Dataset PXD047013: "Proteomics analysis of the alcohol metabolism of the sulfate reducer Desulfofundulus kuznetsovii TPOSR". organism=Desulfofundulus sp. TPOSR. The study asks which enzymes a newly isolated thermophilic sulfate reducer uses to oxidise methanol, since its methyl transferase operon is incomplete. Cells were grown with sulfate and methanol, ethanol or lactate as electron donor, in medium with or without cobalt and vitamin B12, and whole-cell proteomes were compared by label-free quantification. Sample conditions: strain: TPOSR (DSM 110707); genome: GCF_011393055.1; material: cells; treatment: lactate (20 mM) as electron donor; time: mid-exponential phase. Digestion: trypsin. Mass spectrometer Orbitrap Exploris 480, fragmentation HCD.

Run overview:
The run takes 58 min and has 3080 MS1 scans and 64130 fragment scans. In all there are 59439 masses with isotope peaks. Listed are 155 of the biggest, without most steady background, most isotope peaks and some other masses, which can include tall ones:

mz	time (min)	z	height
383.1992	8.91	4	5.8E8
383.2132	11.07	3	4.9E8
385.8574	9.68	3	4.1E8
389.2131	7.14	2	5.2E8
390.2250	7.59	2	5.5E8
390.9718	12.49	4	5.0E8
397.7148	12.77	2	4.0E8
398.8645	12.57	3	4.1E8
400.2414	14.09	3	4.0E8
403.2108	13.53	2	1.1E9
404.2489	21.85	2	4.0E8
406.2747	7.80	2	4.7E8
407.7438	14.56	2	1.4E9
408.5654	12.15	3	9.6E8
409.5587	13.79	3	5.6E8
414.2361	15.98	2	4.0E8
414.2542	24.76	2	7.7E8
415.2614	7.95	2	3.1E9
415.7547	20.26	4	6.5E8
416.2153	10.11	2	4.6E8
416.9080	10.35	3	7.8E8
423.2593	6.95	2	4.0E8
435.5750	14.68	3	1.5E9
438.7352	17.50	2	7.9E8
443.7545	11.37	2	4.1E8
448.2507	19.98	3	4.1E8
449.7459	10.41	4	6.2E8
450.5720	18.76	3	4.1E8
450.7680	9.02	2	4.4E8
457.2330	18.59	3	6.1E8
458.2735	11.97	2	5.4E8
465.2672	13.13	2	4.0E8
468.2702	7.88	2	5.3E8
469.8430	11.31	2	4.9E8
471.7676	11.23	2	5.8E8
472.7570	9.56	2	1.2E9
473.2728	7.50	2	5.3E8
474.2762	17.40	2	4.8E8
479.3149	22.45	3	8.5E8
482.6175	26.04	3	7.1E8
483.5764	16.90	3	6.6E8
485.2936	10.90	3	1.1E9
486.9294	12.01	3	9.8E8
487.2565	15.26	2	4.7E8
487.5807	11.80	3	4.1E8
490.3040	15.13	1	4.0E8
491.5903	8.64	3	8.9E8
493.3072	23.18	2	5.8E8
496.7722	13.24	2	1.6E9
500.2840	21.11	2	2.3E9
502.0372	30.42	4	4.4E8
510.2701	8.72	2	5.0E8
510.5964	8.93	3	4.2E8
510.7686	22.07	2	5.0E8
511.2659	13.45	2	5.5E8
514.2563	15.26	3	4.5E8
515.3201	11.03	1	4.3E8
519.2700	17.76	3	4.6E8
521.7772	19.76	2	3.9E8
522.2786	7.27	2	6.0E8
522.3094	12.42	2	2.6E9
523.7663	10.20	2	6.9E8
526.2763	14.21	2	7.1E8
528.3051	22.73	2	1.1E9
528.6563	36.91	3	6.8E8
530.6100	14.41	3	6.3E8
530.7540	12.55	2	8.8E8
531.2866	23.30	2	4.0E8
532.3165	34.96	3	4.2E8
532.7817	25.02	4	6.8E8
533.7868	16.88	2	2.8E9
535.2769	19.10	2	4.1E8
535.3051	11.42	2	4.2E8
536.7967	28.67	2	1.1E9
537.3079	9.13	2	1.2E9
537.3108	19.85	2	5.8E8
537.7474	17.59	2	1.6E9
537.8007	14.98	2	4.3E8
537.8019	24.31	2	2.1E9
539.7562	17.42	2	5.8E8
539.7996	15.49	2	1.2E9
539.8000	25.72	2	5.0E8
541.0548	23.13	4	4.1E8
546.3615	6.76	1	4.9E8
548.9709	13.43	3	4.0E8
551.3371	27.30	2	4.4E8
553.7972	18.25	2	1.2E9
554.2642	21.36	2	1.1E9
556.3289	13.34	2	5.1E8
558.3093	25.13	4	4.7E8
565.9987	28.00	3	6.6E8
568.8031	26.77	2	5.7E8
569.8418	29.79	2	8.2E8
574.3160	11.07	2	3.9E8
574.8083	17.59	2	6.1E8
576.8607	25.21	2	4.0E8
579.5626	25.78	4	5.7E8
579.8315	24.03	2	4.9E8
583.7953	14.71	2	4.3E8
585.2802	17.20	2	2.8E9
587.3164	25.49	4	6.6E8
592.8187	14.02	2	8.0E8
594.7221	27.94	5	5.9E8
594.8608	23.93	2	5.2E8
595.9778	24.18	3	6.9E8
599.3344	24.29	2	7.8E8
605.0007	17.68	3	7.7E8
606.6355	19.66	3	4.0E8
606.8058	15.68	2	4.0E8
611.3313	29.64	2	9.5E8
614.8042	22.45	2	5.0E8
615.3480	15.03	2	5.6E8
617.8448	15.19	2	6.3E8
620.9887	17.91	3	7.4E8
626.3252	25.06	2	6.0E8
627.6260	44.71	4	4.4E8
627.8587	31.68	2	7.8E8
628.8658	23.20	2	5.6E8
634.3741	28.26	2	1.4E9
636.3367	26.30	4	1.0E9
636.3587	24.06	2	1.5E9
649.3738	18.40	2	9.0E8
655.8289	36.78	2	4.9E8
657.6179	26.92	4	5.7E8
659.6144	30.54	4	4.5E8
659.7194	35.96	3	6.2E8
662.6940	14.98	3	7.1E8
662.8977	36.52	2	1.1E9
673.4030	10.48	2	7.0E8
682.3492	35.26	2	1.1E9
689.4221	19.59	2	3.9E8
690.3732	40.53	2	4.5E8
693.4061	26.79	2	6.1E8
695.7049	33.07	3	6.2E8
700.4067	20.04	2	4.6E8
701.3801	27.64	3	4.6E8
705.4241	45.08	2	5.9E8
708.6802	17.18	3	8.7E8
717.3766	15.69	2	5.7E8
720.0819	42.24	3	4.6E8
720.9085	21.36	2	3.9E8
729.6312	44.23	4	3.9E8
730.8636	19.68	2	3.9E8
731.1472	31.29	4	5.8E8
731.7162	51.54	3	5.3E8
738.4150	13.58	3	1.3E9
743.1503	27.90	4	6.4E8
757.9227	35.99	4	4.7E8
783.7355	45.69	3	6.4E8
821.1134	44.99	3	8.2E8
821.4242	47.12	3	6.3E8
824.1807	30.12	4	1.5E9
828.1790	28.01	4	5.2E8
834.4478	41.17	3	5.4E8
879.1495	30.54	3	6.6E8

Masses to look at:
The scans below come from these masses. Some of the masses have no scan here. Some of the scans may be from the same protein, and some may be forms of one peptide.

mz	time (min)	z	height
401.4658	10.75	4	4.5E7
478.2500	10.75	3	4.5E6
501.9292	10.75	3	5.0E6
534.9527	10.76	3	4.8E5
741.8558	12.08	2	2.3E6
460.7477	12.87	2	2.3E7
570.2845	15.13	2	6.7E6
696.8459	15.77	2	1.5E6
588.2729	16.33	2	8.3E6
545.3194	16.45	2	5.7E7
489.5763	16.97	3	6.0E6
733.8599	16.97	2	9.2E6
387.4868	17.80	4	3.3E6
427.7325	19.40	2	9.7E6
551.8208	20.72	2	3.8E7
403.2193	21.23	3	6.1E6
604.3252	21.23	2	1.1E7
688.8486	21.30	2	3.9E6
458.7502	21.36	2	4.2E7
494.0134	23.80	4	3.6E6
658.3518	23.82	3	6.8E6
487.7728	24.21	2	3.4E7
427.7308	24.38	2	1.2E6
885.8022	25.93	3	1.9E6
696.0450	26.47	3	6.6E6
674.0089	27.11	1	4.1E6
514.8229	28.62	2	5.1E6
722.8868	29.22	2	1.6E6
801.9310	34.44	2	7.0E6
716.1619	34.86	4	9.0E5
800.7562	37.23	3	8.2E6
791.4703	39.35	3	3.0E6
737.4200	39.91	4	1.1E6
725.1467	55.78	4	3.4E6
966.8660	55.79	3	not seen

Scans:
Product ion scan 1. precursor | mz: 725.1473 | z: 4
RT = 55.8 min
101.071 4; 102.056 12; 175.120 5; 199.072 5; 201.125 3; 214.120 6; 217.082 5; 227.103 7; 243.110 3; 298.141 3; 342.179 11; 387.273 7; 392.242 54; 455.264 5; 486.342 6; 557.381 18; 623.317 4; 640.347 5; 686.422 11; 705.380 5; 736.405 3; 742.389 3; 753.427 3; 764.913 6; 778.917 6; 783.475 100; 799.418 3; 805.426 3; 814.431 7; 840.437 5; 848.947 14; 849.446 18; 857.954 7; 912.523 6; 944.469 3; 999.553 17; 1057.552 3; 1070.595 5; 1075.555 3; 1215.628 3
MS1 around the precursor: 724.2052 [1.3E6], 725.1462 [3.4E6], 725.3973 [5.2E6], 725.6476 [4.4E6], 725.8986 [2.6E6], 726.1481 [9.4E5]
Assigned peaks:
101.07 → imm. Q
102.06 → imm. E
175.12 → y1
199.07 → internal SE-H2O
201.13 → internal LS
214.12 → b2
217.08 → internal SE
227.10 → internal EP
243.11 → internal NQ
298.14 → internal PEA
342.18 → b3
387.27 → y3
392.24 → y7++
455.26 → b4
486.34 → y4
557.38 → y5
623.32 → b6-NH3
640.35 → b6
686.42 → y6
705.38 → b13++
736.41 → b7-NH3
753.43 → b7
778.92 → b14++
783.48 → y7
805.43 → b15-H2O++
814.43 → b15++
848.95 → b16-H2O++
849.45 → b16-NH3++
857.95 → b16++
912.52 → y8
999.55 → y9
1070.60 → y10
Proposed peptide: VNQLNALSEAVRNFASLASEPEAVVLR, probability 99%
From: DUF3786 domain-containing protein (SAMN02745219_00942, A0A1M6DKE7, Desulfofundulus thermosubterraneus)

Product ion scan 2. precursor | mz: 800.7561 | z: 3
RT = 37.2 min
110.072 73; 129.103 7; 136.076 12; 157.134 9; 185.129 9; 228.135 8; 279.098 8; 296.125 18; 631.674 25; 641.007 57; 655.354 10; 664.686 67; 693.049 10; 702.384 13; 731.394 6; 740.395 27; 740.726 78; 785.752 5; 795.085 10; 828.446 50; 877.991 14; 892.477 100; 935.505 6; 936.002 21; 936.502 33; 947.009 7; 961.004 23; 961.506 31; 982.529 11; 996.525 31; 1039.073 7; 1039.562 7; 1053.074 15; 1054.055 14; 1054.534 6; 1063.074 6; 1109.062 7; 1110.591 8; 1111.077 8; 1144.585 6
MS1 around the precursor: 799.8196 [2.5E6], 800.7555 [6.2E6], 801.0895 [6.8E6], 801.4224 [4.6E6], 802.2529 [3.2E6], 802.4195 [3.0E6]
Assigned peaks:
110.07 → imm. H
136.08 → imm. Y
157.13 → a2
185.13 → b2
228.14 → internal IN
279.10 → y2-NH3
296.13 → y2
828.45 → b14++
892.48 → b15++
961.00 → b16++
961.51 → b16++ isotope
996.53 → b17++
1053.07 → b18++
Proposed peptide: LAEIIMERIREVSDQHAINY, probability 90%
From: CbiX protein (SAMN02745219_00948, A0A1M6DKB4, Desulfofundulus thermosubterraneus)

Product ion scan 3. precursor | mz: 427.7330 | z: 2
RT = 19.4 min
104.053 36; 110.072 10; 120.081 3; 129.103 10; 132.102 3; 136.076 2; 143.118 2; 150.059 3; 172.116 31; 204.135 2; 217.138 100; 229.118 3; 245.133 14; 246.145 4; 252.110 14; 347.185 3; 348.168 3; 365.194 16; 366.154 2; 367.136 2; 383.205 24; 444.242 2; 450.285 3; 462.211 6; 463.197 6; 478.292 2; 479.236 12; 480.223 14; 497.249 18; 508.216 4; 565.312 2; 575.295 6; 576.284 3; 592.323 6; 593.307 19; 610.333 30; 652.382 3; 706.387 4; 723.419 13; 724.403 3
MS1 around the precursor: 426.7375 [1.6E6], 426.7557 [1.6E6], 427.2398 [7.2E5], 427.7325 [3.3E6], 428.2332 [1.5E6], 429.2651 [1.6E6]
Assigned peaks:
104.05 → imm. M
110.07 → imm. H
132.10 → y1
217.14 → a2
229.12 → y2-NH3
245.13 → b2
246.15 → y2
252.11 → internal NH
365.19 → y3-H2O
366.15 → internal NHN
383.21 → y3
479.24 → y4-H2O
480.22 → y4-NH3
497.25 → y4
593.31 → y5-NH3
610.33 → y5
706.39 → y6-NH3
723.42 → y6
Proposed peptide: MIINHNI, probability 99%
From: Flagellin (SAMN02745219_02768, A0A1M6K292, Desulfofundulus thermosubterraneus)

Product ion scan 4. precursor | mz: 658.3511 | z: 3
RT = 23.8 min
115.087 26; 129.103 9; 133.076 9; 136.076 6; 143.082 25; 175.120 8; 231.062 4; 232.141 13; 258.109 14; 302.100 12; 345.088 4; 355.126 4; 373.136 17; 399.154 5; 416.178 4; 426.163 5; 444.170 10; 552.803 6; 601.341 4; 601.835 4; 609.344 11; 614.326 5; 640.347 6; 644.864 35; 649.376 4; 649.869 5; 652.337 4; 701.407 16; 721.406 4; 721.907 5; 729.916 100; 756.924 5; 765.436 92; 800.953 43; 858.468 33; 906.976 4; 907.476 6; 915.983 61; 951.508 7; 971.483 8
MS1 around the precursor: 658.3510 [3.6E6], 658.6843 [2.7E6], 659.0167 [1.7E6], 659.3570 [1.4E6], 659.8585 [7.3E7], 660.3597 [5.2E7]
Assigned peaks: none
Proposed peptide: no peptide assigned

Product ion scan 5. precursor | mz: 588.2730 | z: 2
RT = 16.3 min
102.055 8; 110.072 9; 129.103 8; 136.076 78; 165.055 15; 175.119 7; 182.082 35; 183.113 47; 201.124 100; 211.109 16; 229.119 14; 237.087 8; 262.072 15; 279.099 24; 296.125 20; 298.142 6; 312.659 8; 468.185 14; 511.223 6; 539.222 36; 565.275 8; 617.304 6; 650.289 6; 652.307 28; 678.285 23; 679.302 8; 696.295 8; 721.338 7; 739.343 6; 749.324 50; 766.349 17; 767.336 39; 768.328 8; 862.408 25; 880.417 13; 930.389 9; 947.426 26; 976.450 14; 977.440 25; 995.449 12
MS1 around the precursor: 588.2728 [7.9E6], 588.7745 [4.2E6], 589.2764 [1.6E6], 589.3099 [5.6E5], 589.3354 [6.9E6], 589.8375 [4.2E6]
Assigned peaks:
102.06 → a1
110.07 → imm. H
136.08 → imm. Y
182.08 → y1
201.12 → a2
211.11 → b2-H2O
229.12 → b2
279.10 → y2-NH3
296.13 → y2
298.14 → b3-H2O
468.19 → internal SDQH
617.30 → y5
678.29 → b6-H2O
696.30 → b6
739.34 → a7
749.32 → b7-H2O
767.34 → b7
862.41 → b8-H2O
880.42 → b8
930.39 → y8-NH3
947.43 → y8
976.45 → b9-H2O
977.44 → b9-NH3
Proposed peptide: EVSDQHAINY, probability 99%
From: CbiX protein (SAMN02745219_00948, A0A1M6DKB4, Desulfofundulus thermosubterraneus)

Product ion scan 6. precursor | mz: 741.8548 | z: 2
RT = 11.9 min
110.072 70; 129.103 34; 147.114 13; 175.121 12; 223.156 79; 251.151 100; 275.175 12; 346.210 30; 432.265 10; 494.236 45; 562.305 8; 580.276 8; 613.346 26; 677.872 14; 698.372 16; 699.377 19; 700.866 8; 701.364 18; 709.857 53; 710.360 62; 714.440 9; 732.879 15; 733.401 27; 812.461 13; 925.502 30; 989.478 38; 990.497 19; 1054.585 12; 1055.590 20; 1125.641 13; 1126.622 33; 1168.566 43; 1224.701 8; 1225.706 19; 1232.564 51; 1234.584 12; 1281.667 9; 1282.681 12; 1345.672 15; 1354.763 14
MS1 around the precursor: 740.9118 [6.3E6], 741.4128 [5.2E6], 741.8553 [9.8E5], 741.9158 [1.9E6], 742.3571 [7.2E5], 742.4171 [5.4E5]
Assigned peaks:
110.07 → imm. H
129.10 → y1-H2O
147.11 → y1
223.16 → a2
251.15 → b2
275.18 → y3
346.21 → y4
494.24 → b5
709.86 → parent-CH4SO++
710.36 → parent-CH4SO++ isotope
989.48 → y10
1168.57 → y13-CH4SO
1232.56 → y13
Proposed peptide: HLGGEPLNM(ox)GDAGAK, probability 90%
From: DUF3786 domain-containing protein (SAMN02745219_00942, A0A1M6DKE7, Desulfofundulus thermosubterraneus)

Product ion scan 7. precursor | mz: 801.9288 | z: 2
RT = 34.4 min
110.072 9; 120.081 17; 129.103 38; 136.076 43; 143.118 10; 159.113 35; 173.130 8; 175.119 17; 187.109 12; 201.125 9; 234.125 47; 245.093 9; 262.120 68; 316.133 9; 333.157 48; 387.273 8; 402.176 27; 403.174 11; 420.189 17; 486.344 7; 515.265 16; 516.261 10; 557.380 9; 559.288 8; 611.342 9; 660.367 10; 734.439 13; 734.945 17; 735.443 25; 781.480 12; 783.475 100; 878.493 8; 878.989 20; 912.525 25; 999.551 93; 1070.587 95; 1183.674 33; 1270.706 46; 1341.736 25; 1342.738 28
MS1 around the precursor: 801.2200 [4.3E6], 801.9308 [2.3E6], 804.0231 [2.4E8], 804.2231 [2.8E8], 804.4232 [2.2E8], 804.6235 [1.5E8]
Relative to scan 1, the neutral mass is about 1294.72 Da lighter. Recurring here: scan 1's y1, y3, y4, y5, y7, y8, y9 and y10.
Assigned peaks:
120.08 → imm. F
173.13 → internal SL-CO
175.12 → y1
201.13 → internal SL
234.13 → a2
245.09 → b2-NH3
262.12 → b2
316.13 → b3-NH3
333.16 → b3
387.27 → y3
402.18 → b4-H2O
420.19 → b4
486.34 → y4
515.27 → b5-H2O
557.38 → y5
783.48 → y7
912.53 → y8
999.55 → y9
1070.59 → y10
1183.67 → y11
1270.71 → y12
1341.74 → y13
1342.74 → y13 isotope
Proposed peptide: NFASLASEPEAVVLR, probability 99%
From: DUF3786 domain-containing protein (SAMN02745219_00942, A0A1M6DKE7, Desulfofundulus thermosubterraneus)

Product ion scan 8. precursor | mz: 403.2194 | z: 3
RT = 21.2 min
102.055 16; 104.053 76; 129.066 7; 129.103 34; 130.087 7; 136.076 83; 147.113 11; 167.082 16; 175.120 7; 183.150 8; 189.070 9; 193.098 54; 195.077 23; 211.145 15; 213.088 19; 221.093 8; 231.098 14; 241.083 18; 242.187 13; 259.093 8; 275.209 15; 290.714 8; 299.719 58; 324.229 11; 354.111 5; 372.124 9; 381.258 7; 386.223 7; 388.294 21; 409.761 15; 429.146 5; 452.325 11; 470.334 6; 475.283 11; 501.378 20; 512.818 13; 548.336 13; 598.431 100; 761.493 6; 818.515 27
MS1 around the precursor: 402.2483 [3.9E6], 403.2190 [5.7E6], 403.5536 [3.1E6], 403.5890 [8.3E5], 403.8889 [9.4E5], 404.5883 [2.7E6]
Assigned peaks:
102.06 → a1
104.05 → imm. M
129.10 → y1-H2O
130.09 → y1-NH3
136.08 → imm. Y
147.11 → y1
183.15 → internal PL-CO
189.07 → internal MG
193.10 → internal GY-CO
211.15 → internal PL
221.09 → internal GY
231.10 → a2
241.08 → b2-H2O
242.19 → internal LK
259.09 → b2
275.21 → y2
299.72 → y5++
324.23 → internal PLL
372.12 → b3-H2O
388.29 → y3
409.76 → y7++
429.15 → b4-H2O
452.33 → internal PLLK
475.28 → y8++
501.38 → y4
598.43 → y5
761.49 → y6
818.52 → y7
Proposed peptide: EEMGYPLLKK, probability 99%
From: Glycine--tRNA ligase alpha subunit (glyQ, A0A1M6A5V3, Desulfofundulus thermosubterraneus)

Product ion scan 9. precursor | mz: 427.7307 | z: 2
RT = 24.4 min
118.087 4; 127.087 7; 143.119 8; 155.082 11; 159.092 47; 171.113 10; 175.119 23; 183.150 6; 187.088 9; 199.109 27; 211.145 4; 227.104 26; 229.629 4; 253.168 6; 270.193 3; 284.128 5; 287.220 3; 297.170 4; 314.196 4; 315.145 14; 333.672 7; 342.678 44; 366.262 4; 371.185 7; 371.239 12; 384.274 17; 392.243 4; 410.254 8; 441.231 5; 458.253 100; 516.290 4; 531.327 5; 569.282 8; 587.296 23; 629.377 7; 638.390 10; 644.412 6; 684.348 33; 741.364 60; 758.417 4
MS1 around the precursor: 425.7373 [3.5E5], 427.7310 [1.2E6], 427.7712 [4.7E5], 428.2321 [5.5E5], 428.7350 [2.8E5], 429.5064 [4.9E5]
Assigned peaks:
127.09 → internal GP-CO
143.12 → a2
155.08 → internal GP
159.09 → imm. W
171.11 → b2
175.12 → y1
199.11 → internal PE-CO
227.10 → internal PE
333.67 → y5-H2O++
342.68 → y5++
371.19 → y6++
458.25 → y3
569.28 → y4-H2O
587.30 → y4
684.35 → y5
741.36 → y6
Proposed peptide: LGPEPWR, probability 99%
From: Glycine--tRNA ligase alpha subunit (glyQ, A0A1M6A5V3, Desulfofundulus thermosubterraneus)

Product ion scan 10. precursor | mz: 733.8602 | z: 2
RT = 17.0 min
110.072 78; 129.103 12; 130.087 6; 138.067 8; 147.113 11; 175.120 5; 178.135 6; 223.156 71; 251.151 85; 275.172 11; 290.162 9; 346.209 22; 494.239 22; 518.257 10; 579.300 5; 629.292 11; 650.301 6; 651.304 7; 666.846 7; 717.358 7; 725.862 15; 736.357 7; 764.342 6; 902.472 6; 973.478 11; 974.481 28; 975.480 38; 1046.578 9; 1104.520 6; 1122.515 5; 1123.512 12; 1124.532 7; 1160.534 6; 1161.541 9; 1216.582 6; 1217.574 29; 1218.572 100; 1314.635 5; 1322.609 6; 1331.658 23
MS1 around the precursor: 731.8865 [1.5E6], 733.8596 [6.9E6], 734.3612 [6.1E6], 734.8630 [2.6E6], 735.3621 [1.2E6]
Compared with scan 6, the neutral mass is about 15.99 Da lighter. Recurring here: scan 6's b2, b5, y1, y3 and y4. Shifted by that mass: scan 6's y10 to 973.48, y13 to 1216.58.
Assigned peaks:
110.07 → imm. H
129.10 → y1-H2O
130.09 → y1-NH3
147.11 → y1
223.16 → a2
251.15 → b2
275.17 → y3
290.16 → b3-H2O
346.21 → y4
494.24 → b5
518.26 → y6
973.48 → y10
1216.58 → y13
Proposed peptide: HLGGEPLNMGDAGAK, probability 90%
From: DUF3786 domain-containing protein (SAMN02745219_00942, A0A1M6DKE7, Desulfofundulus thermosubterraneus)

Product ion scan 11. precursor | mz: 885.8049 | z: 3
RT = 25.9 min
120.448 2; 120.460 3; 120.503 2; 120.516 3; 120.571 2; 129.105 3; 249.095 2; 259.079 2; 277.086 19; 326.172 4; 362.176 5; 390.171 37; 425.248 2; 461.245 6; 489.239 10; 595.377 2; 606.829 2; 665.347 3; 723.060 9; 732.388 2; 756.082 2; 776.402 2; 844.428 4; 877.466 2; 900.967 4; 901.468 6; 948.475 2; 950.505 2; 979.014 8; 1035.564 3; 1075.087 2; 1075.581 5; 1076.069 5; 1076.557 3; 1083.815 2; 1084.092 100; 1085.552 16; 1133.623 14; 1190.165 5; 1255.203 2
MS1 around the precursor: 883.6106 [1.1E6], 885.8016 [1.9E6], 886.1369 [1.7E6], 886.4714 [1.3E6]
Assigned peaks: none
Proposed peptide: no peptide assigned

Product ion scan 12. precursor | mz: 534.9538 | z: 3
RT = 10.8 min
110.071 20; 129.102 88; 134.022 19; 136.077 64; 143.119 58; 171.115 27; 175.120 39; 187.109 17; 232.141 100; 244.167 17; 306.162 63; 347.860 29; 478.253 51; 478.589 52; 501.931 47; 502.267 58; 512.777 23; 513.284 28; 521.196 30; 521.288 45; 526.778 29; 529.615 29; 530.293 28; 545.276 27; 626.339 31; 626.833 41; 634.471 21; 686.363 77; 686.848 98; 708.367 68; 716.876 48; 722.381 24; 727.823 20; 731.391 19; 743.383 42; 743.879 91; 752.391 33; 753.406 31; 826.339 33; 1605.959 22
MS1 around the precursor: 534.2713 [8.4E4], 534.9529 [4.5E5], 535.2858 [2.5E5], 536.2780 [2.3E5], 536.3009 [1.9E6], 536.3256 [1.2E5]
Assigned peaks:
136.08 → imm. Y
143.12 → a2
171.12 → b2
175.12 → y1
232.14 → y2
478.25 → y12+++
478.59 → y12+++ isotope
501.93 → y13+++
502.27 → y13+++ isotope
512.78 → y9-NH3++
513.28 → y9-NH3++ isotope
521.29 → y9++
545.28 → y5
626.34 → y11-H2O++
626.83 → y11-NH3++
686.36 → b12++
708.37 → y12-NH3++
716.88 → y12++
743.38 → y13-H2O++
743.88 → y13-NH3++
752.39 → y13++
Proposed peptide: VAYVEPSRRPTDGR, probability 90%
From: Glycine--tRNA ligase alpha subunit (glyQ, A0A1M6A5V3, Desulfofundulus thermosubterraneus)

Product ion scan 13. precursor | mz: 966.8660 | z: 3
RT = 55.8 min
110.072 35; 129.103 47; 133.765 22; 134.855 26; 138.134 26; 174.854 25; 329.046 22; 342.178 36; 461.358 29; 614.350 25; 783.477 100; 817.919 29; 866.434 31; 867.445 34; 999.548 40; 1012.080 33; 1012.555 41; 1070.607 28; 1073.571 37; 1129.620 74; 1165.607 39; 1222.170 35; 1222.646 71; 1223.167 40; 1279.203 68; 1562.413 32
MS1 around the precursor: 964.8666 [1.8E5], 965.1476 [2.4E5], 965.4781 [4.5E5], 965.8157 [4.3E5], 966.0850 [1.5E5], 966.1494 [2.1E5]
Assigned peaks:
342.18 → b3
783.48 → y7
999.55 → y9
1073.57 → y20++
1165.61 → y22++
1222.65 → y23++
1279.20 → y24++
Proposed peptide: VNQLNALSEAVRN(deam)FASLASEPEAVVLR, probability 25%; else VNQLNALSEAVRNFASLASEPEAVVLR isolated at M+1, probability 20%; else VNQLN(deam)ALSEAVRNFASLASEPEAVVLR, probability 10%
From: DUF3786 domain-containing protein (SAMN02745219_00942, A0A1M6DKE7, Desulfofundulus thermosubterraneus), if the peptide is right

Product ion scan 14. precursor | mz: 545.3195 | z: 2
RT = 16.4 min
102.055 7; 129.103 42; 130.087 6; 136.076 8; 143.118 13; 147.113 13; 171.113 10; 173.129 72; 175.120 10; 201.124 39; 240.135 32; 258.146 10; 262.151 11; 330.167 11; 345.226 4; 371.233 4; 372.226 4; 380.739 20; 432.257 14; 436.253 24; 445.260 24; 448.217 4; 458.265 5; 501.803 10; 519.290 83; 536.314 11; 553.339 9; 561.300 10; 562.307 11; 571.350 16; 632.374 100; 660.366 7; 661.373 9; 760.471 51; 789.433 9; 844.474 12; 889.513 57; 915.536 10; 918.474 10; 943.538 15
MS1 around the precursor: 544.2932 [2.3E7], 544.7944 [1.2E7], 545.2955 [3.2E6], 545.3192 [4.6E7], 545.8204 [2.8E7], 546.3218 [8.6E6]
Assigned peaks:
102.06 → imm. E
143.12 → internal GL-CO
171.11 → internal GL
173.13 → a2
175.12 → y1
201.12 → b2
240.14 → internal EK-H2O
258.15 → internal EK
330.17 → b3
345.23 → y3
371.23 → internal LEK
372.23 → y7-NH3++
380.74 → y7++
432.26 → y4
436.25 → y8-H2O++
445.26 → y8++
458.27 → b4
501.80 → y9++
519.29 → y5
536.31 → parent-H2O++
553.34 → b5-H2O
571.35 → b5
632.37 → y6
760.47 → y7
889.51 → y8
Proposed peptide: SLEKLSSGLR, probability 99%
From: Flagellin (SAMN02745219_02768, A0A1M6K292, Desulfofundulus thermosubterraneus)

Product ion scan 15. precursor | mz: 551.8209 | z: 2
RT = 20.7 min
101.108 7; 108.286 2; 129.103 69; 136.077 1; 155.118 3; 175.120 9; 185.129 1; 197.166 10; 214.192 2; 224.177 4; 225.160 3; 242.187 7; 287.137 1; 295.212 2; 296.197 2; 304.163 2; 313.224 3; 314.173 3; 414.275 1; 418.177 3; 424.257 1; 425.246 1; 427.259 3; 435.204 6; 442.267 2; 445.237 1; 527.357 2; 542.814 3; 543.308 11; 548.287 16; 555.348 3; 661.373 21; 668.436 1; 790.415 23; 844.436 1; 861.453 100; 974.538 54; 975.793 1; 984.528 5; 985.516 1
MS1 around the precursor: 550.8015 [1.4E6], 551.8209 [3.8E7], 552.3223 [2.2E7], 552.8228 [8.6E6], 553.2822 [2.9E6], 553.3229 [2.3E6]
Assigned peaks:
101.11 → a1
175.12 → y1
185.13 → internal LA
214.19 → a2
224.18 → b2-H2O
225.16 → b2-NH3
242.19 → b2
287.14 → y2-NH3
295.21 → b3-H2O
296.20 → b3-NH3
304.16 → y2
313.22 → b3
314.17 → internal LAE
414.28 → a4
418.18 → y3-NH3
424.26 → b4-H2O
427.26 → internal LAEI
435.20 → y3
442.27 → b4
527.36 → a5
542.81 → parent-H2O++
543.31 → parent-NH3++
548.29 → y4
555.35 → b5
661.37 → y5
668.44 → b6
790.42 → y6
861.45 → y7
974.54 → y8
Proposed peptide: KLAEIIMER, probability 99%
From: CbiX protein (SAMN02745219_00948, A0A1M6DKB4, Desulfofundulus thermosubterraneus)

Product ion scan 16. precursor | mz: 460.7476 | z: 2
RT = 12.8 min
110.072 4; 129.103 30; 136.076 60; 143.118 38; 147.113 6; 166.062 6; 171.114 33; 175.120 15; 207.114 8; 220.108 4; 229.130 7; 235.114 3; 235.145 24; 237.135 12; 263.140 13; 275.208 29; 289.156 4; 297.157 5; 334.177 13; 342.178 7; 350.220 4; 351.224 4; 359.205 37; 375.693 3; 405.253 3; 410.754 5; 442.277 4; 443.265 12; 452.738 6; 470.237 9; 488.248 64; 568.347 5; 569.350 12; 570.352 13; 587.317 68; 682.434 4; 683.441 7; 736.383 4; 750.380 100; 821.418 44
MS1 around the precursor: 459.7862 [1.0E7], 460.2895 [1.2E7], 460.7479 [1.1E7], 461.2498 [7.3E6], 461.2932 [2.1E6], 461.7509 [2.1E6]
Against scan 12, this peptide measures about 682.36 Da lighter. Recurring here: that scan's b2 and y1. Shifted by that mass, divided by the ion's charge: that scan's y12++ to 375.69 (y6++ here).
Assigned peaks:
136.08 → imm. Y
143.12 → a2
171.11 → b2
175.12 → y1
235.15 → internal YV-CO
263.14 → internal YV
334.18 → b3
342.18 → y3-NH3
359.21 → y3
375.69 → y6++
470.24 → y4-H2O
488.25 → y4
587.32 → y5
750.38 → y6
821.42 → y7
Proposed peptide: VAYVEPSR, probability 99%
From: Glycine--tRNA ligase alpha subunit (glyQ, A0A1M6A5V3, Desulfofundulus thermosubterraneus)

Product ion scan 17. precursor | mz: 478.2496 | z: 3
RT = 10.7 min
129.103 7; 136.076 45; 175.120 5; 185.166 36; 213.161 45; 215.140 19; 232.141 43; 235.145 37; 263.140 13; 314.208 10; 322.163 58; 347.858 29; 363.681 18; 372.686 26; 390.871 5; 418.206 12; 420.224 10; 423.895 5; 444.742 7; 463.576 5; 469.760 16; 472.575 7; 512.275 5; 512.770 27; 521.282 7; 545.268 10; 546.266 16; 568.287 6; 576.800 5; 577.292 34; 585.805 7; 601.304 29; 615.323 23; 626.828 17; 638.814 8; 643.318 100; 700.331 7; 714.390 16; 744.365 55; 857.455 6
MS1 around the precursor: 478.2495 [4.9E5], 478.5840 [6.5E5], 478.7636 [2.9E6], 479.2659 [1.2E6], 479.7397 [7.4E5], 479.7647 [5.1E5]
Relative to scan 12, the neutral mass is about 170.11 Da lighter. The two peak together, so the shorter may have broken off the longer in the ion source. Shared peaks include scan 12's y1, y2, y5 and y9++. Moved by the same mass, divided by the ion's charge: scan 12's b12++ to 601.30 (b10++ here).
Assigned peaks:
136.08 → imm. Y
175.12 → y1
232.14 → y2
235.15 → a2
263.14 → b2
347.86 → y9+++
390.87 → y10+++
423.90 → y11+++
444.74 → b7++
472.58 → parent-NH3+++
512.28 → y9-H2O++
512.77 → y9-NH3++
521.28 → y9++
545.27 → y5
576.80 → y10-H2O++
577.29 → y10-NH3++
585.81 → y10++
601.30 → b10++
626.83 → y11-NH3++
Proposed peptide: YVEPSRRPTDGR, probability 99%
From: Glycine--tRNA ligase alpha subunit (glyQ, A0A1M6A5V3, Desulfofundulus thermosubterraneus)

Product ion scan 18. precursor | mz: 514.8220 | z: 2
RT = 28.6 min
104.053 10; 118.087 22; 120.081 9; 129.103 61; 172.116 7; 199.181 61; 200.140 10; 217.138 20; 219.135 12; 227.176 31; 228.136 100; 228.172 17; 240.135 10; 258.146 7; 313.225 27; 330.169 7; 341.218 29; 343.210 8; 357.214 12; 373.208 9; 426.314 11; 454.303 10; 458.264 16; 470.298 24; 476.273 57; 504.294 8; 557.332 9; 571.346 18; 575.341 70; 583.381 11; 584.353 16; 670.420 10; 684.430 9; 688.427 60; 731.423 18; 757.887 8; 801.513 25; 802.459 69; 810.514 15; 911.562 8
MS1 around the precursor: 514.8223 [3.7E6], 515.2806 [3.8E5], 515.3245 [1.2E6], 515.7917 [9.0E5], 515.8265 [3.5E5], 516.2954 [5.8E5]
Assigned peaks:
120.08 → imm. F
199.18 → a2
227.18 → b2
343.21 → y3
584.35 → y5
731.42 → y6
802.46 → y7
Proposed peptide: LIAFIQPAR, probability 60%
From: DUF3786 domain-containing protein (SAMN02745219_00942, A0A1M6DKE7, Desulfofundulus thermosubterraneus), if the peptide is right

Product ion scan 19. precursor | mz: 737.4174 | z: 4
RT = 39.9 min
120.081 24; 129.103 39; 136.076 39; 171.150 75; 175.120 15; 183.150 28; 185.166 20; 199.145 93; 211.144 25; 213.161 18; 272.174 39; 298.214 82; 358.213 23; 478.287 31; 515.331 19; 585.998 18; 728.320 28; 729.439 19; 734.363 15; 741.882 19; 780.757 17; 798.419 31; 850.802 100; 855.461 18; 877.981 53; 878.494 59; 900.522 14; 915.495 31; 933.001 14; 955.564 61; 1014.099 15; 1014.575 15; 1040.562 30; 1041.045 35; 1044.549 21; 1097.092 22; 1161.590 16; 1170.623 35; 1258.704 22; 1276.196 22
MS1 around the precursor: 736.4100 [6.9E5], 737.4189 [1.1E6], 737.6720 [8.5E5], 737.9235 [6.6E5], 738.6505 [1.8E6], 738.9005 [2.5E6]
Assigned peaks:
120.08 → imm. F
129.10 → y1-H2O
171.15 → a2
183.15 → internal PL-CO
199.15 → b2
211.14 → internal PL
298.21 → b3
358.21 → internal PLF
478.29 → y8++
780.76 → y20+++
850.80 → y22+++
933.00 → y16++
955.56 → y8
1040.56 → y18++
1097.09 → y19++
1170.62 → y20++
Proposed peptide: VVVVPLFLSQGVHMKEDIPEILAREK, probability 90%
From: CbiX protein (SAMN02745219_00948, A0A1M6DKB4, Desulfofundulus thermosubterraneus)

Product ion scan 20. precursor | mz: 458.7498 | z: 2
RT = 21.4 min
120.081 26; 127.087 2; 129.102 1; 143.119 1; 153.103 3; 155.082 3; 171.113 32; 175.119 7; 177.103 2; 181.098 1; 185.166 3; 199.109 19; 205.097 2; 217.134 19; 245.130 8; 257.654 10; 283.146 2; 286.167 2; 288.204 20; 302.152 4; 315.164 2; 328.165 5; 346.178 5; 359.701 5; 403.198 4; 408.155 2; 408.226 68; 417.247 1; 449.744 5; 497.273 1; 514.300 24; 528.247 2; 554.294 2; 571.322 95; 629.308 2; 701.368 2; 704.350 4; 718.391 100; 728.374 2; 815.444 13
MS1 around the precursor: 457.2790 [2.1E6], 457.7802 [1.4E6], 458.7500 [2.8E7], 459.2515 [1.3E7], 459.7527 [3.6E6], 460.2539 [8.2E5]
Assigned peaks:
120.08 → imm. F
127.09 → internal GP-CO
155.08 → internal GP
171.11 → a2
175.12 → y1
177.10 → internal FG-CO
181.10 → b2-H2O
199.11 → b2
205.10 → internal FG
217.13 → internal PF-CO
245.13 → internal PF
257.65 → y4++
286.17 → y5++
288.20 → y2
302.15 → internal PFG
328.17 → b3-H2O
346.18 → b3
359.70 → y6++
403.20 → b4
408.23 → y7++
417.25 → y3
449.74 → parent-H2O++
497.27 → y4-NH3
514.30 → y4
528.25 → internal PFGPE
554.29 → y5-NH3
571.32 → y5
701.37 → y6-NH3
718.39 → y6
815.44 → y7
Proposed peptide: TPFGPELR, probability 50%; else TPFGPEIR, probability 50%
From: tRNA-Thr(GGU) m(6)t(6)A37 methyltransferase TsaA (SAMN02745219_00731, A0A1M6CQZ8, Desulfofundulus thermosubterraneus)

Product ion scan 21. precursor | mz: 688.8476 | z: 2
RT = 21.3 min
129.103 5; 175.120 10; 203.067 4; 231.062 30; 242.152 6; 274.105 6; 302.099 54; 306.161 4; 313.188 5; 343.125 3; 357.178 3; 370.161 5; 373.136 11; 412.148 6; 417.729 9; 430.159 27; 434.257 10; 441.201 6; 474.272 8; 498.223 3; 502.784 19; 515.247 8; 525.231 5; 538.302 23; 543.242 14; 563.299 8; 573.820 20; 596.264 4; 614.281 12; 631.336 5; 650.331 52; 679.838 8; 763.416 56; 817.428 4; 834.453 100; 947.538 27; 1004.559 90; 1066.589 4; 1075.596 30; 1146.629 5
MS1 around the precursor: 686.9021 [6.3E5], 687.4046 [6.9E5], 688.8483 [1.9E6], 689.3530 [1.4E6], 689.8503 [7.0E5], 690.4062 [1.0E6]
Assigned peaks:
175.12 → y1
203.07 → a2
231.06 → b2
242.15 → internal AGL
274.11 → a3
302.10 → b3
306.16 → y2
313.19 → internal AAGL
373.14 → b4
412.15 → b5-H2O
417.73 → y7++
430.16 → b5
434.26 → y3
474.27 → y8++
502.78 → y9++
515.25 → a6
525.23 → b6-H2O
538.30 → y10++
543.24 → b6
563.30 → y4
573.82 → y11++
596.26 → b7-H2O
614.28 → b7
631.34 → y12++
650.33 → y5
679.84 → parent-H2O++
763.42 → y6
817.43 → y7-NH3
834.45 → y7
947.54 → y8
1004.56 → y9
1075.60 → y10
1146.63 → y11
Proposed peptide: DDAAGLAISEKMR, probability 99%
From: Flagellin (SAMN02745219_02768, A0A1M6K292, Desulfofundulus thermosubterraneus)

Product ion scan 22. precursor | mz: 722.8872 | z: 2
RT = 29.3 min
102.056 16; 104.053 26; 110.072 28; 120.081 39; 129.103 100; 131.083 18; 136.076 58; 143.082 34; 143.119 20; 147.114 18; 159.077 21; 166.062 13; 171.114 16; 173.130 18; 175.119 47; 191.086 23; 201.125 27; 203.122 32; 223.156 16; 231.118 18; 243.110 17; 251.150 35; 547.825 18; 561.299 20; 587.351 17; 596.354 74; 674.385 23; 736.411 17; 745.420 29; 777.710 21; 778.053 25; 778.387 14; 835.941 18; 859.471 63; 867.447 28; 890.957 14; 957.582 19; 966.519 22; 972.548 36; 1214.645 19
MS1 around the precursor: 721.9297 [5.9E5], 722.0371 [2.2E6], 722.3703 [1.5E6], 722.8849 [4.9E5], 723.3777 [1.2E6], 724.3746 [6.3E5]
Assigned peaks:
102.06 → imm. E
104.05 → imm. M
175.12 → y1
203.12 → a2
231.12 → b2
561.30 → y5
674.39 → y6
745.42 → y7
859.47 → y8
867.45 → b8-NH3
972.55 → y9
1214.65 → y11
Proposed peptide: MVNQLNALSEAVR, probability 99%
From: DUF3786 domain-containing protein (SAMN02745219_00942, A0A1M6DKE7, Desulfofundulus thermosubterraneus)

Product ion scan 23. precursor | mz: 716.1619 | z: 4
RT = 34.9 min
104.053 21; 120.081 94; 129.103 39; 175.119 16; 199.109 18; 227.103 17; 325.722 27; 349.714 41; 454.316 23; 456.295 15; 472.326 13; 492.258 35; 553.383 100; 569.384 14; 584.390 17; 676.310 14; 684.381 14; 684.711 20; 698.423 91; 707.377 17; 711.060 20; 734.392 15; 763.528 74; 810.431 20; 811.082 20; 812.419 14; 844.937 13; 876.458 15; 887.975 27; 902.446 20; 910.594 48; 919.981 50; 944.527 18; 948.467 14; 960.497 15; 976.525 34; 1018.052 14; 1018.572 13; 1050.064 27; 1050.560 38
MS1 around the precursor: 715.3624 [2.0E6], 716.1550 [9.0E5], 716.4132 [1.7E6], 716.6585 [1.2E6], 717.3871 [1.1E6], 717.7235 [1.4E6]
Assigned peaks:
104.05 → imm. M
120.08 → imm. F
175.12 → y1
199.11 → internal PE-CO
227.10 → internal PE
325.72 → b6++
349.71 → y6++
454.32 → b4
472.33 → y4
553.38 → b5
684.38 → b18+++
684.71 → b18+++ isotope
698.42 → y6
734.39 → y12++
763.53 → b7
812.42 → y14++
876.46 → y15++
887.98 → y16-CH4SO++
910.59 → b8
919.98 → y16++
944.53 → y17-CH4SO++
976.53 → y17++
1018.05 → y18-CH4SO++
1050.06 → y18++
1050.56 → y18++ isotope
Proposed peptide: RVVVVPLFLSQGVHM(ox)KEDIPEILAR, probability 99%
From: CbiX protein (SAMN02745219_00948, A0A1M6DKB4, Desulfofundulus thermosubterraneus)

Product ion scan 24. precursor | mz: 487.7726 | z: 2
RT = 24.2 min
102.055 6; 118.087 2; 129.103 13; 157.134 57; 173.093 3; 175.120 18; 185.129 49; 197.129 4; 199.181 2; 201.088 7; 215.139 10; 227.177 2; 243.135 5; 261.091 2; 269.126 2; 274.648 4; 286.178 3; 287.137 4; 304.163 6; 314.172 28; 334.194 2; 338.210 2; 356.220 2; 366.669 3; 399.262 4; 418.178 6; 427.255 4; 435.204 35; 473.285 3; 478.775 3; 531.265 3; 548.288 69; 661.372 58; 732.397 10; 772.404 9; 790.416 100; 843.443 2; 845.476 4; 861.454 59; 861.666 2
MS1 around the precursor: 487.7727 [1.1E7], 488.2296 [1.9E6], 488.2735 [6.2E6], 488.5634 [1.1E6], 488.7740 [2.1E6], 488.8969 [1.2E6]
Compared with scan 15, the neutral mass is about 128.10 Da lighter. Recurring here: scan 15's y1, y2, y3, y4, y5, y6 and y7. Moved by the same mass: scan 15's b3 to 185.13 (b2 here), b4 to 314.17 (b3 here), b5 to 427.26 (b4 here).
Assigned peaks:
102.06 → imm. E
157.13 → a2
173.09 → internal AE-CO
175.12 → y1
185.13 → b2
199.18 → internal II-CO
201.09 → internal AE
215.14 → internal EI-CO
227.18 → internal II
243.14 → internal EI
261.09 → internal ME
274.65 → y4++
286.18 → a3
287.14 → y2-NH3
304.16 → y2
314.17 → b3
338.21 → internal EII-H2O
356.22 → internal EII
399.26 → a4
418.18 → y3-NH3
427.26 → b4
435.20 → y3
531.27 → y4-NH3
548.29 → y4
661.37 → y5
772.40 → y6-H2O
790.42 → y6
843.44 → y7-H2O
861.45 → y7
Proposed peptide: LAEIIMER, probability 99%
From: CbiX protein (SAMN02745219_00948, A0A1M6DKB4, Desulfofundulus thermosubterraneus)

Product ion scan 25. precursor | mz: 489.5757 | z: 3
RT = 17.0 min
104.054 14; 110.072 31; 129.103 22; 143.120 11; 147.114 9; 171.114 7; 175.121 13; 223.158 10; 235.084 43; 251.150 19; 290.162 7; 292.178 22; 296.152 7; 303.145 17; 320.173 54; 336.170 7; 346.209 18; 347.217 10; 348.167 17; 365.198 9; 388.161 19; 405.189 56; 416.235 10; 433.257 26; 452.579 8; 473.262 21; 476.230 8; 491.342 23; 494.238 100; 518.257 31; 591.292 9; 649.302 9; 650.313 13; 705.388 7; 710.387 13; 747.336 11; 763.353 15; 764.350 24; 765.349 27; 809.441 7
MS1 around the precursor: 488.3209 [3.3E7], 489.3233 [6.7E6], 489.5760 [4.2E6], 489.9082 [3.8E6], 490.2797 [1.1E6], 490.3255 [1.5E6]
The same neutral mass as scan 10, at another charge and at about the same time. The peaks in common include that scan's b2, b5, y1, y4 and y6.
Assigned peaks:
104.05 → imm. M
110.07 → imm. H
129.10 → y1-H2O
147.11 → y1
223.16 → a2
251.15 → b2
290.16 → b3-H2O
296.15 → b6++
346.21 → y4
365.20 → b4
476.23 → b5-H2O
494.24 → b5
518.26 → y6
591.29 → b6
649.30 → y7
763.35 → y8
Proposed peptide: HLGGEPLNMGDAGAK, probability 99%
From: DUF3786 domain-containing protein (SAMN02745219_00942, A0A1M6DKE7, Desulfofundulus thermosubterraneus)

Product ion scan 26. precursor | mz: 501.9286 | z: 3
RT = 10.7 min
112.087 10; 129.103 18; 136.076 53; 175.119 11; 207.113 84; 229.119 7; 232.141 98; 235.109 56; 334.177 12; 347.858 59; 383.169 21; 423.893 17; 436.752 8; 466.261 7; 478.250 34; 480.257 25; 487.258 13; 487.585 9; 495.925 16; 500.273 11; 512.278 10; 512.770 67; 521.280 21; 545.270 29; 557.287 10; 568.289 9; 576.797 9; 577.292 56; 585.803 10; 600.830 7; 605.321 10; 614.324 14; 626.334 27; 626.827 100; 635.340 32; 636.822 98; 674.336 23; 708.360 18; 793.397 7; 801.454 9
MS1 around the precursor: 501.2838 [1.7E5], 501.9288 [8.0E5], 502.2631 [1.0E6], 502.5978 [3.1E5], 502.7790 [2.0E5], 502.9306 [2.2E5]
Against scan 17, the neutral mass is about 71.04 Da heavier. The two peak together, so the shorter may have broken off the longer in the ion source. Shared peaks include that scan's y1, y2, y5, y9++, y10++ and y11+++. Moved by the same mass, divided by the ion's charge: that scan's b2 to 334.18 (b3 here), b7++ to 480.26 (b8++ here), b10++ to 636.82 (b11++ here).
Assigned peaks:
112.09 → imm. R-NH3
136.08 → imm. Y
175.12 → y1
207.11 → a2
229.12 → internal VE
232.14 → y2
235.11 → b2
334.18 → b3
423.89 → y11+++
478.25 → y12+++
480.26 → b8++
495.93 → parent-H2O+++
512.28 → y9-H2O++
512.77 → y9-NH3++
521.28 → y9++
545.27 → y5
576.80 → y10-H2O++
577.29 → y10-NH3++
585.80 → y10++
626.33 → y11-H2O++
626.83 → y11-NH3++
635.34 → y11++
636.82 → b11++
708.36 → y12-NH3++
Proposed peptide: AYVEPSRRPTDGR, probability 99%
From: Glycine--tRNA ligase alpha subunit (glyQ, A0A1M6A5V3, Desulfofundulus thermosubterraneus)

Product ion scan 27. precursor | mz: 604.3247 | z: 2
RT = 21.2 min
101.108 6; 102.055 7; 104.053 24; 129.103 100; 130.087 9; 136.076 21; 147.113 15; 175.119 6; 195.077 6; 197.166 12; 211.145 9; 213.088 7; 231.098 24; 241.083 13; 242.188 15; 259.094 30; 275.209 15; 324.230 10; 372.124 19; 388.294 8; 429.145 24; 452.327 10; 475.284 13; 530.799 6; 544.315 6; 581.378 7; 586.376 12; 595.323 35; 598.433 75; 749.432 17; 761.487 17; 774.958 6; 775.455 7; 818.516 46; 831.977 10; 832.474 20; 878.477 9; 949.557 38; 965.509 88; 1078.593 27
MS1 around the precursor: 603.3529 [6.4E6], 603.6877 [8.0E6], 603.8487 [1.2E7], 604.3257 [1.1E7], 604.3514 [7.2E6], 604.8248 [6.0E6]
Same neutral mass as scan 8, in a different charge state and at about the same time. Recurring here: that scan's b2, y1, y2, y3, y5, y7 and y8++.
Assigned peaks:
101.11 → imm. K
102.06 → a1
104.05 → imm. M
129.10 → y1-H2O
130.09 → y1-NH3
136.08 → imm. Y
147.11 → y1
211.15 → internal PL
231.10 → a2
241.08 → b2-H2O
242.19 → internal LK
259.09 → b2
275.21 → y2
324.23 → internal PLL
372.12 → b3-H2O
388.29 → y3
429.15 → b4-H2O
452.33 → internal PLLK
475.28 → y8++
530.80 → y9-H2O++
595.32 → parent-H2O++
598.43 → y5
818.52 → y7
949.56 → y8
1078.59 → y9
Proposed peptide: EEMGYPLLKK, probability 99%
From: Glycine--tRNA ligase alpha subunit (glyQ, A0A1M6A5V3, Desulfofundulus thermosubterraneus)

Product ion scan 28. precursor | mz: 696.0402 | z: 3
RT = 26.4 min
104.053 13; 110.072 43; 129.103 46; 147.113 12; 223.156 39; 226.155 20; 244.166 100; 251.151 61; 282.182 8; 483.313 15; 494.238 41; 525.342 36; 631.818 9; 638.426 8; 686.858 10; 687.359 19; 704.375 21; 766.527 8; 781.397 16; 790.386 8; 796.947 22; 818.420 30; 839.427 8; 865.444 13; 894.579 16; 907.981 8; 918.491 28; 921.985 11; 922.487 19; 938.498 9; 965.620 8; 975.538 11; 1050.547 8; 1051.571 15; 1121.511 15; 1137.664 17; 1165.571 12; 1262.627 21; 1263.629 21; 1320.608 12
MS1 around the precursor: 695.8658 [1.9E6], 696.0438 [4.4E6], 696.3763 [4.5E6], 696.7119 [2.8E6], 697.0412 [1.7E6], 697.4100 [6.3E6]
Compared with scan 10, the neutral mass is about 619.39 Da heavier. Recurring here: that scan's b2, b5 and y1. Moved by the same mass: that scan's y3 to 894.58 (y9 here), y4 to 965.62 (y10 here), y6 to 1137.66 (y12 here).
Assigned peaks:
104.05 → imm. M
110.07 → imm. H
129.10 → y1-H2O
147.11 → y1
223.16 → a2
226.16 → y2-H2O
244.17 → y2
251.15 → b2
282.18 → internal IPA
483.31 → y10++
494.24 → b5
525.34 → y5
638.43 → y6
704.38 → b7
766.53 → y7
781.40 → b16++
796.95 → y16++
818.42 → b8
865.44 → b18++
894.58 → y9
918.49 → y19++
921.99 → b19++
922.49 → b19++ isotope
965.62 → y10
1121.51 → b11
1137.66 → y12
1320.61 → b14
Proposed peptide: HLGGEPLNMGDAGAKIPALPK, probability 90%
From: DUF3786 domain-containing protein (SAMN02745219_00942, A0A1M6DKE7, Desulfofundulus thermosubterraneus)

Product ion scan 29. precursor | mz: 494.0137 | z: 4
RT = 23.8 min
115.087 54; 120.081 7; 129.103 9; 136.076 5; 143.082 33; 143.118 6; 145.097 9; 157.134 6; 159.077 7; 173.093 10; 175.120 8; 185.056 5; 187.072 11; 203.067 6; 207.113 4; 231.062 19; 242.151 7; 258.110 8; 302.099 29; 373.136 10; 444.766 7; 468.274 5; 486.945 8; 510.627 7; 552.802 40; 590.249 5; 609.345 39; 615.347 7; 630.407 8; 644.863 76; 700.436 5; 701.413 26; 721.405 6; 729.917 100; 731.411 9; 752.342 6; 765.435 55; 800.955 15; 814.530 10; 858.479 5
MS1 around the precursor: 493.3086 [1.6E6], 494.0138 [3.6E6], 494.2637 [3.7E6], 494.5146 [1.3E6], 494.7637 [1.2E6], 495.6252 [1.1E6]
Assigned peaks: none
Proposed peptide: unidentified

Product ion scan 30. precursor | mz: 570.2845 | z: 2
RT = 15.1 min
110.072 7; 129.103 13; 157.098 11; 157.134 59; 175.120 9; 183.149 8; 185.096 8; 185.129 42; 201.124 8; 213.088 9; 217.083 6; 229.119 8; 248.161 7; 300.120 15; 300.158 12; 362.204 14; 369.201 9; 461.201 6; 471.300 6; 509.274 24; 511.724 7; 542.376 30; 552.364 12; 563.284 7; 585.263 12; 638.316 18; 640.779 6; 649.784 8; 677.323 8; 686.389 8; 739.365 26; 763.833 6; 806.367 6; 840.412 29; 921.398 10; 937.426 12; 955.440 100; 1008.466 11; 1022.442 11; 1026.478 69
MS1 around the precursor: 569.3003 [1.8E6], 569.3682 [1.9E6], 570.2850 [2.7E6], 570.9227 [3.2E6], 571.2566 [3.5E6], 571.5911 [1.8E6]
Assigned peaks:
129.10 → y1-H2O
157.13 → a2
185.13 → b2
217.08 → internal N(deam)T
248.16 → y2
300.16 → b3
362.20 → y3
509.27 → y4
638.32 → y5
739.37 → y6
840.41 → y7
937.43 → y8-H2O
955.44 → y8
1008.47 → y9-H2O
1026.48 → y9
Proposed peptide: IAN(deam)TTEFNTK, probability 99%
From: Flagellin (SAMN02745219_02768, A0A1M6K292, Desulfofundulus thermosubterraneus)

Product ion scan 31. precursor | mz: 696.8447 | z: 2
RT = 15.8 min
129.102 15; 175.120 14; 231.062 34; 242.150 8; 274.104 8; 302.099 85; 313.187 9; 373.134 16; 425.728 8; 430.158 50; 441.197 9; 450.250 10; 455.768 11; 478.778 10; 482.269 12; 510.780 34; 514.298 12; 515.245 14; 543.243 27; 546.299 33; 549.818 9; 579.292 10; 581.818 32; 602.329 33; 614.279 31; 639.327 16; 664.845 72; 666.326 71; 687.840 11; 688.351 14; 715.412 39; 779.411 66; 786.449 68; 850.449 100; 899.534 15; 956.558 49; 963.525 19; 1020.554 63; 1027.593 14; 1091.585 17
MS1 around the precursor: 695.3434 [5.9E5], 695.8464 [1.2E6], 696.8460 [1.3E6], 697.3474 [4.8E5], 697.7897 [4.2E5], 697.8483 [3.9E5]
Compared with scan 21, this peptide measures about 15.99 Da heavier. The peaks in common include scan 21's b2, b3, b4, b5, b6, b7 and y1. Moved by the same mass: scan 21's y3 to 450.25, y4 to 579.29, y5 to 666.33, y6 to 779.41, y7 to 850.45.
Assigned peaks:
175.12 → y1
231.06 → b2
242.15 → internal AGL
274.10 → a3
302.10 → b3
313.19 → internal AAGL
373.13 → b4
425.73 → y7++
430.16 → b5
450.25 → y3
478.78 → y9-CH4SO++
482.27 → y8++
510.78 → y9++
514.30 → y10-CH4SO++
515.25 → a6
543.24 → b6
546.30 → y10++
549.82 → y11-CH4SO++
579.29 → y4
581.82 → y11++
602.33 → y5-CH4SO
614.28 → b7
639.33 → y12++
664.85 → parent-CH4SO++
666.33 → y5
687.84 → parent-H2O++
715.41 → y6-CH4SO
779.41 → y6
786.45 → y7-CH4SO
850.45 → y7
899.53 → y8-CH4SO
956.56 → y9-CH4SO
963.53 → y8
1020.55 → y9
1027.59 → y10-CH4SO
1091.59 → y10
Proposed peptide: DDAAGLAISEKM(ox)R, probability 99%
From: Flagellin (SAMN02745219_02768, A0A1M6K292, Desulfofundulus thermosubterraneus)

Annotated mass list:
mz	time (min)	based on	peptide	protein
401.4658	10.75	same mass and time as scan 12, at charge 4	VAYVEPSRRPTDGR	glyQ
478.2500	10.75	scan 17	YVEPSRRPTDGR	glyQ
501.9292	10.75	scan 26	AYVEPSRRPTDGR	glyQ
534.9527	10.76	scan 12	VAYVEPSRRPTDGR	glyQ
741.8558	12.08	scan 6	HLGGEPLNM(ox)GDAGAK	DUF3786 domain-containing protein (A0A1M6DKE7)
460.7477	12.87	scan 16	VAYVEPSR	glyQ
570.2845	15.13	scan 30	IAN(deam)TTEFNTK	Flagellin (A0A1M6K292)
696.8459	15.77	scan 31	DDAAGLAISEKM(ox)R	Flagellin (A0A1M6K292)
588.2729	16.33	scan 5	EVSDQHAINY	CbiX protein (A0A1M6DKB4)
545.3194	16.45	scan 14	SLEKLSSGLR	Flagellin (A0A1M6K292)
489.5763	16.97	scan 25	HLGGEPLNMGDAGAK	DUF3786 domain-containing protein (A0A1M6DKE7)
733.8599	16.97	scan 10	HLGGEPLNMGDAGAK	DUF3786 domain-containing protein (A0A1M6DKE7)
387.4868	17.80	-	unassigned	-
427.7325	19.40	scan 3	MIINHNI	Flagellin (A0A1M6K292)
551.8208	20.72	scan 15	KLAEIIMER	CbiX protein (A0A1M6DKB4)
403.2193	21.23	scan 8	EEMGYPLLKK	glyQ
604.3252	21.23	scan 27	EEMGYPLLKK	glyQ
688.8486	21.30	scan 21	DDAAGLAISEKMR	Flagellin (A0A1M6K292)
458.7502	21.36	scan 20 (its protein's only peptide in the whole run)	TPFGPELR (I or L uncertain)	tRNA-Thr(GGU) m(6)t(6)A37 methyltransferase TsaA (A0A1M6CQZ8) (rests on one peptide)
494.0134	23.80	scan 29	unassigned	-
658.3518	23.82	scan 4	unassigned	-
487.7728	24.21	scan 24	LAEIIMER	CbiX protein (A0A1M6DKB4)
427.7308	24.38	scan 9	LGPEPWR	glyQ
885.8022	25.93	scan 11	unassigned	-
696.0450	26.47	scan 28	HLGGEPLNMGDAGAKIPALPK	DUF3786 domain-containing protein (A0A1M6DKE7)
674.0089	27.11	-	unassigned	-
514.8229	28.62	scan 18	LIAFIQPAR (uncertain)	DUF3786 domain-containing protein (A0A1M6DKE7), if the peptide is right
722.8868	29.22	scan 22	MVNQLNALSEAVR	DUF3786 domain-containing protein (A0A1M6DKE7)
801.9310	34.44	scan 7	NFASLASEPEAVVLR	DUF3786 domain-containing protein (A0A1M6DKE7)
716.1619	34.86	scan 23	RVVVVPLFLSQGVHM(ox)KEDIPEILAR	CbiX protein (A0A1M6DKB4)
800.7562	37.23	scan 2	LAEIIMERIREVSDQHAINY	CbiX protein (A0A1M6DKB4)
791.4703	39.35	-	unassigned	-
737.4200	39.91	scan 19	VVVVPLFLSQGVHMKEDIPEILAREK	CbiX protein (A0A1M6DKB4)
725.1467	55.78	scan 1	VNQLNALSEAVRNFASLASEPEAVVLR	DUF3786 domain-containing protein (A0A1M6DKE7)
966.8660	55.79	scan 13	VNQLNALSEAVRN(deam)FASLASEPEAVVLR (only a guess)	DUF3786 domain-containing protein (A0A1M6DKE7), if the peptide is right

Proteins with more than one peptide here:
- Scans 1, 6, 7, 10, 22, 25 and 28: 5 peptides of DUF3786 domain-containing protein (SAMN02745219_00942, A0A1M6DKE7, Desulfofundulus thermosubterraneus). These scans cover residues 1-28 and 131-151 of its 215 residues. Scans 13 and 18 may belong here too.
- Scans 2, 5, 15, 19, 23 and 24: 6 peptides of CbiX protein (SAMN02745219_00948, A0A1M6DKB4, Desulfofundulus thermosubterraneus). These scans cover residues 63-89 and 108-128 of its 128 residues.
- Scans 3, 14, 21, 30 and 31: 4 peptides of Flagellin (SAMN02745219_02768, A0A1M6K292, Desulfofundulus thermosubterraneus). These scans cover residues 1-7, 26-35, 41-53 and 124-133 of its 399 residues.
- Scans 8, 9, 12, 16, 17, 26 and 27: 6 peptides of Glycine--tRNA ligase alpha subunit (glyQ, A0A1M6A5V3, Desulfofundulus thermosubterraneus). These scans cover residues 43-63 and 280-289 of its 289 residues.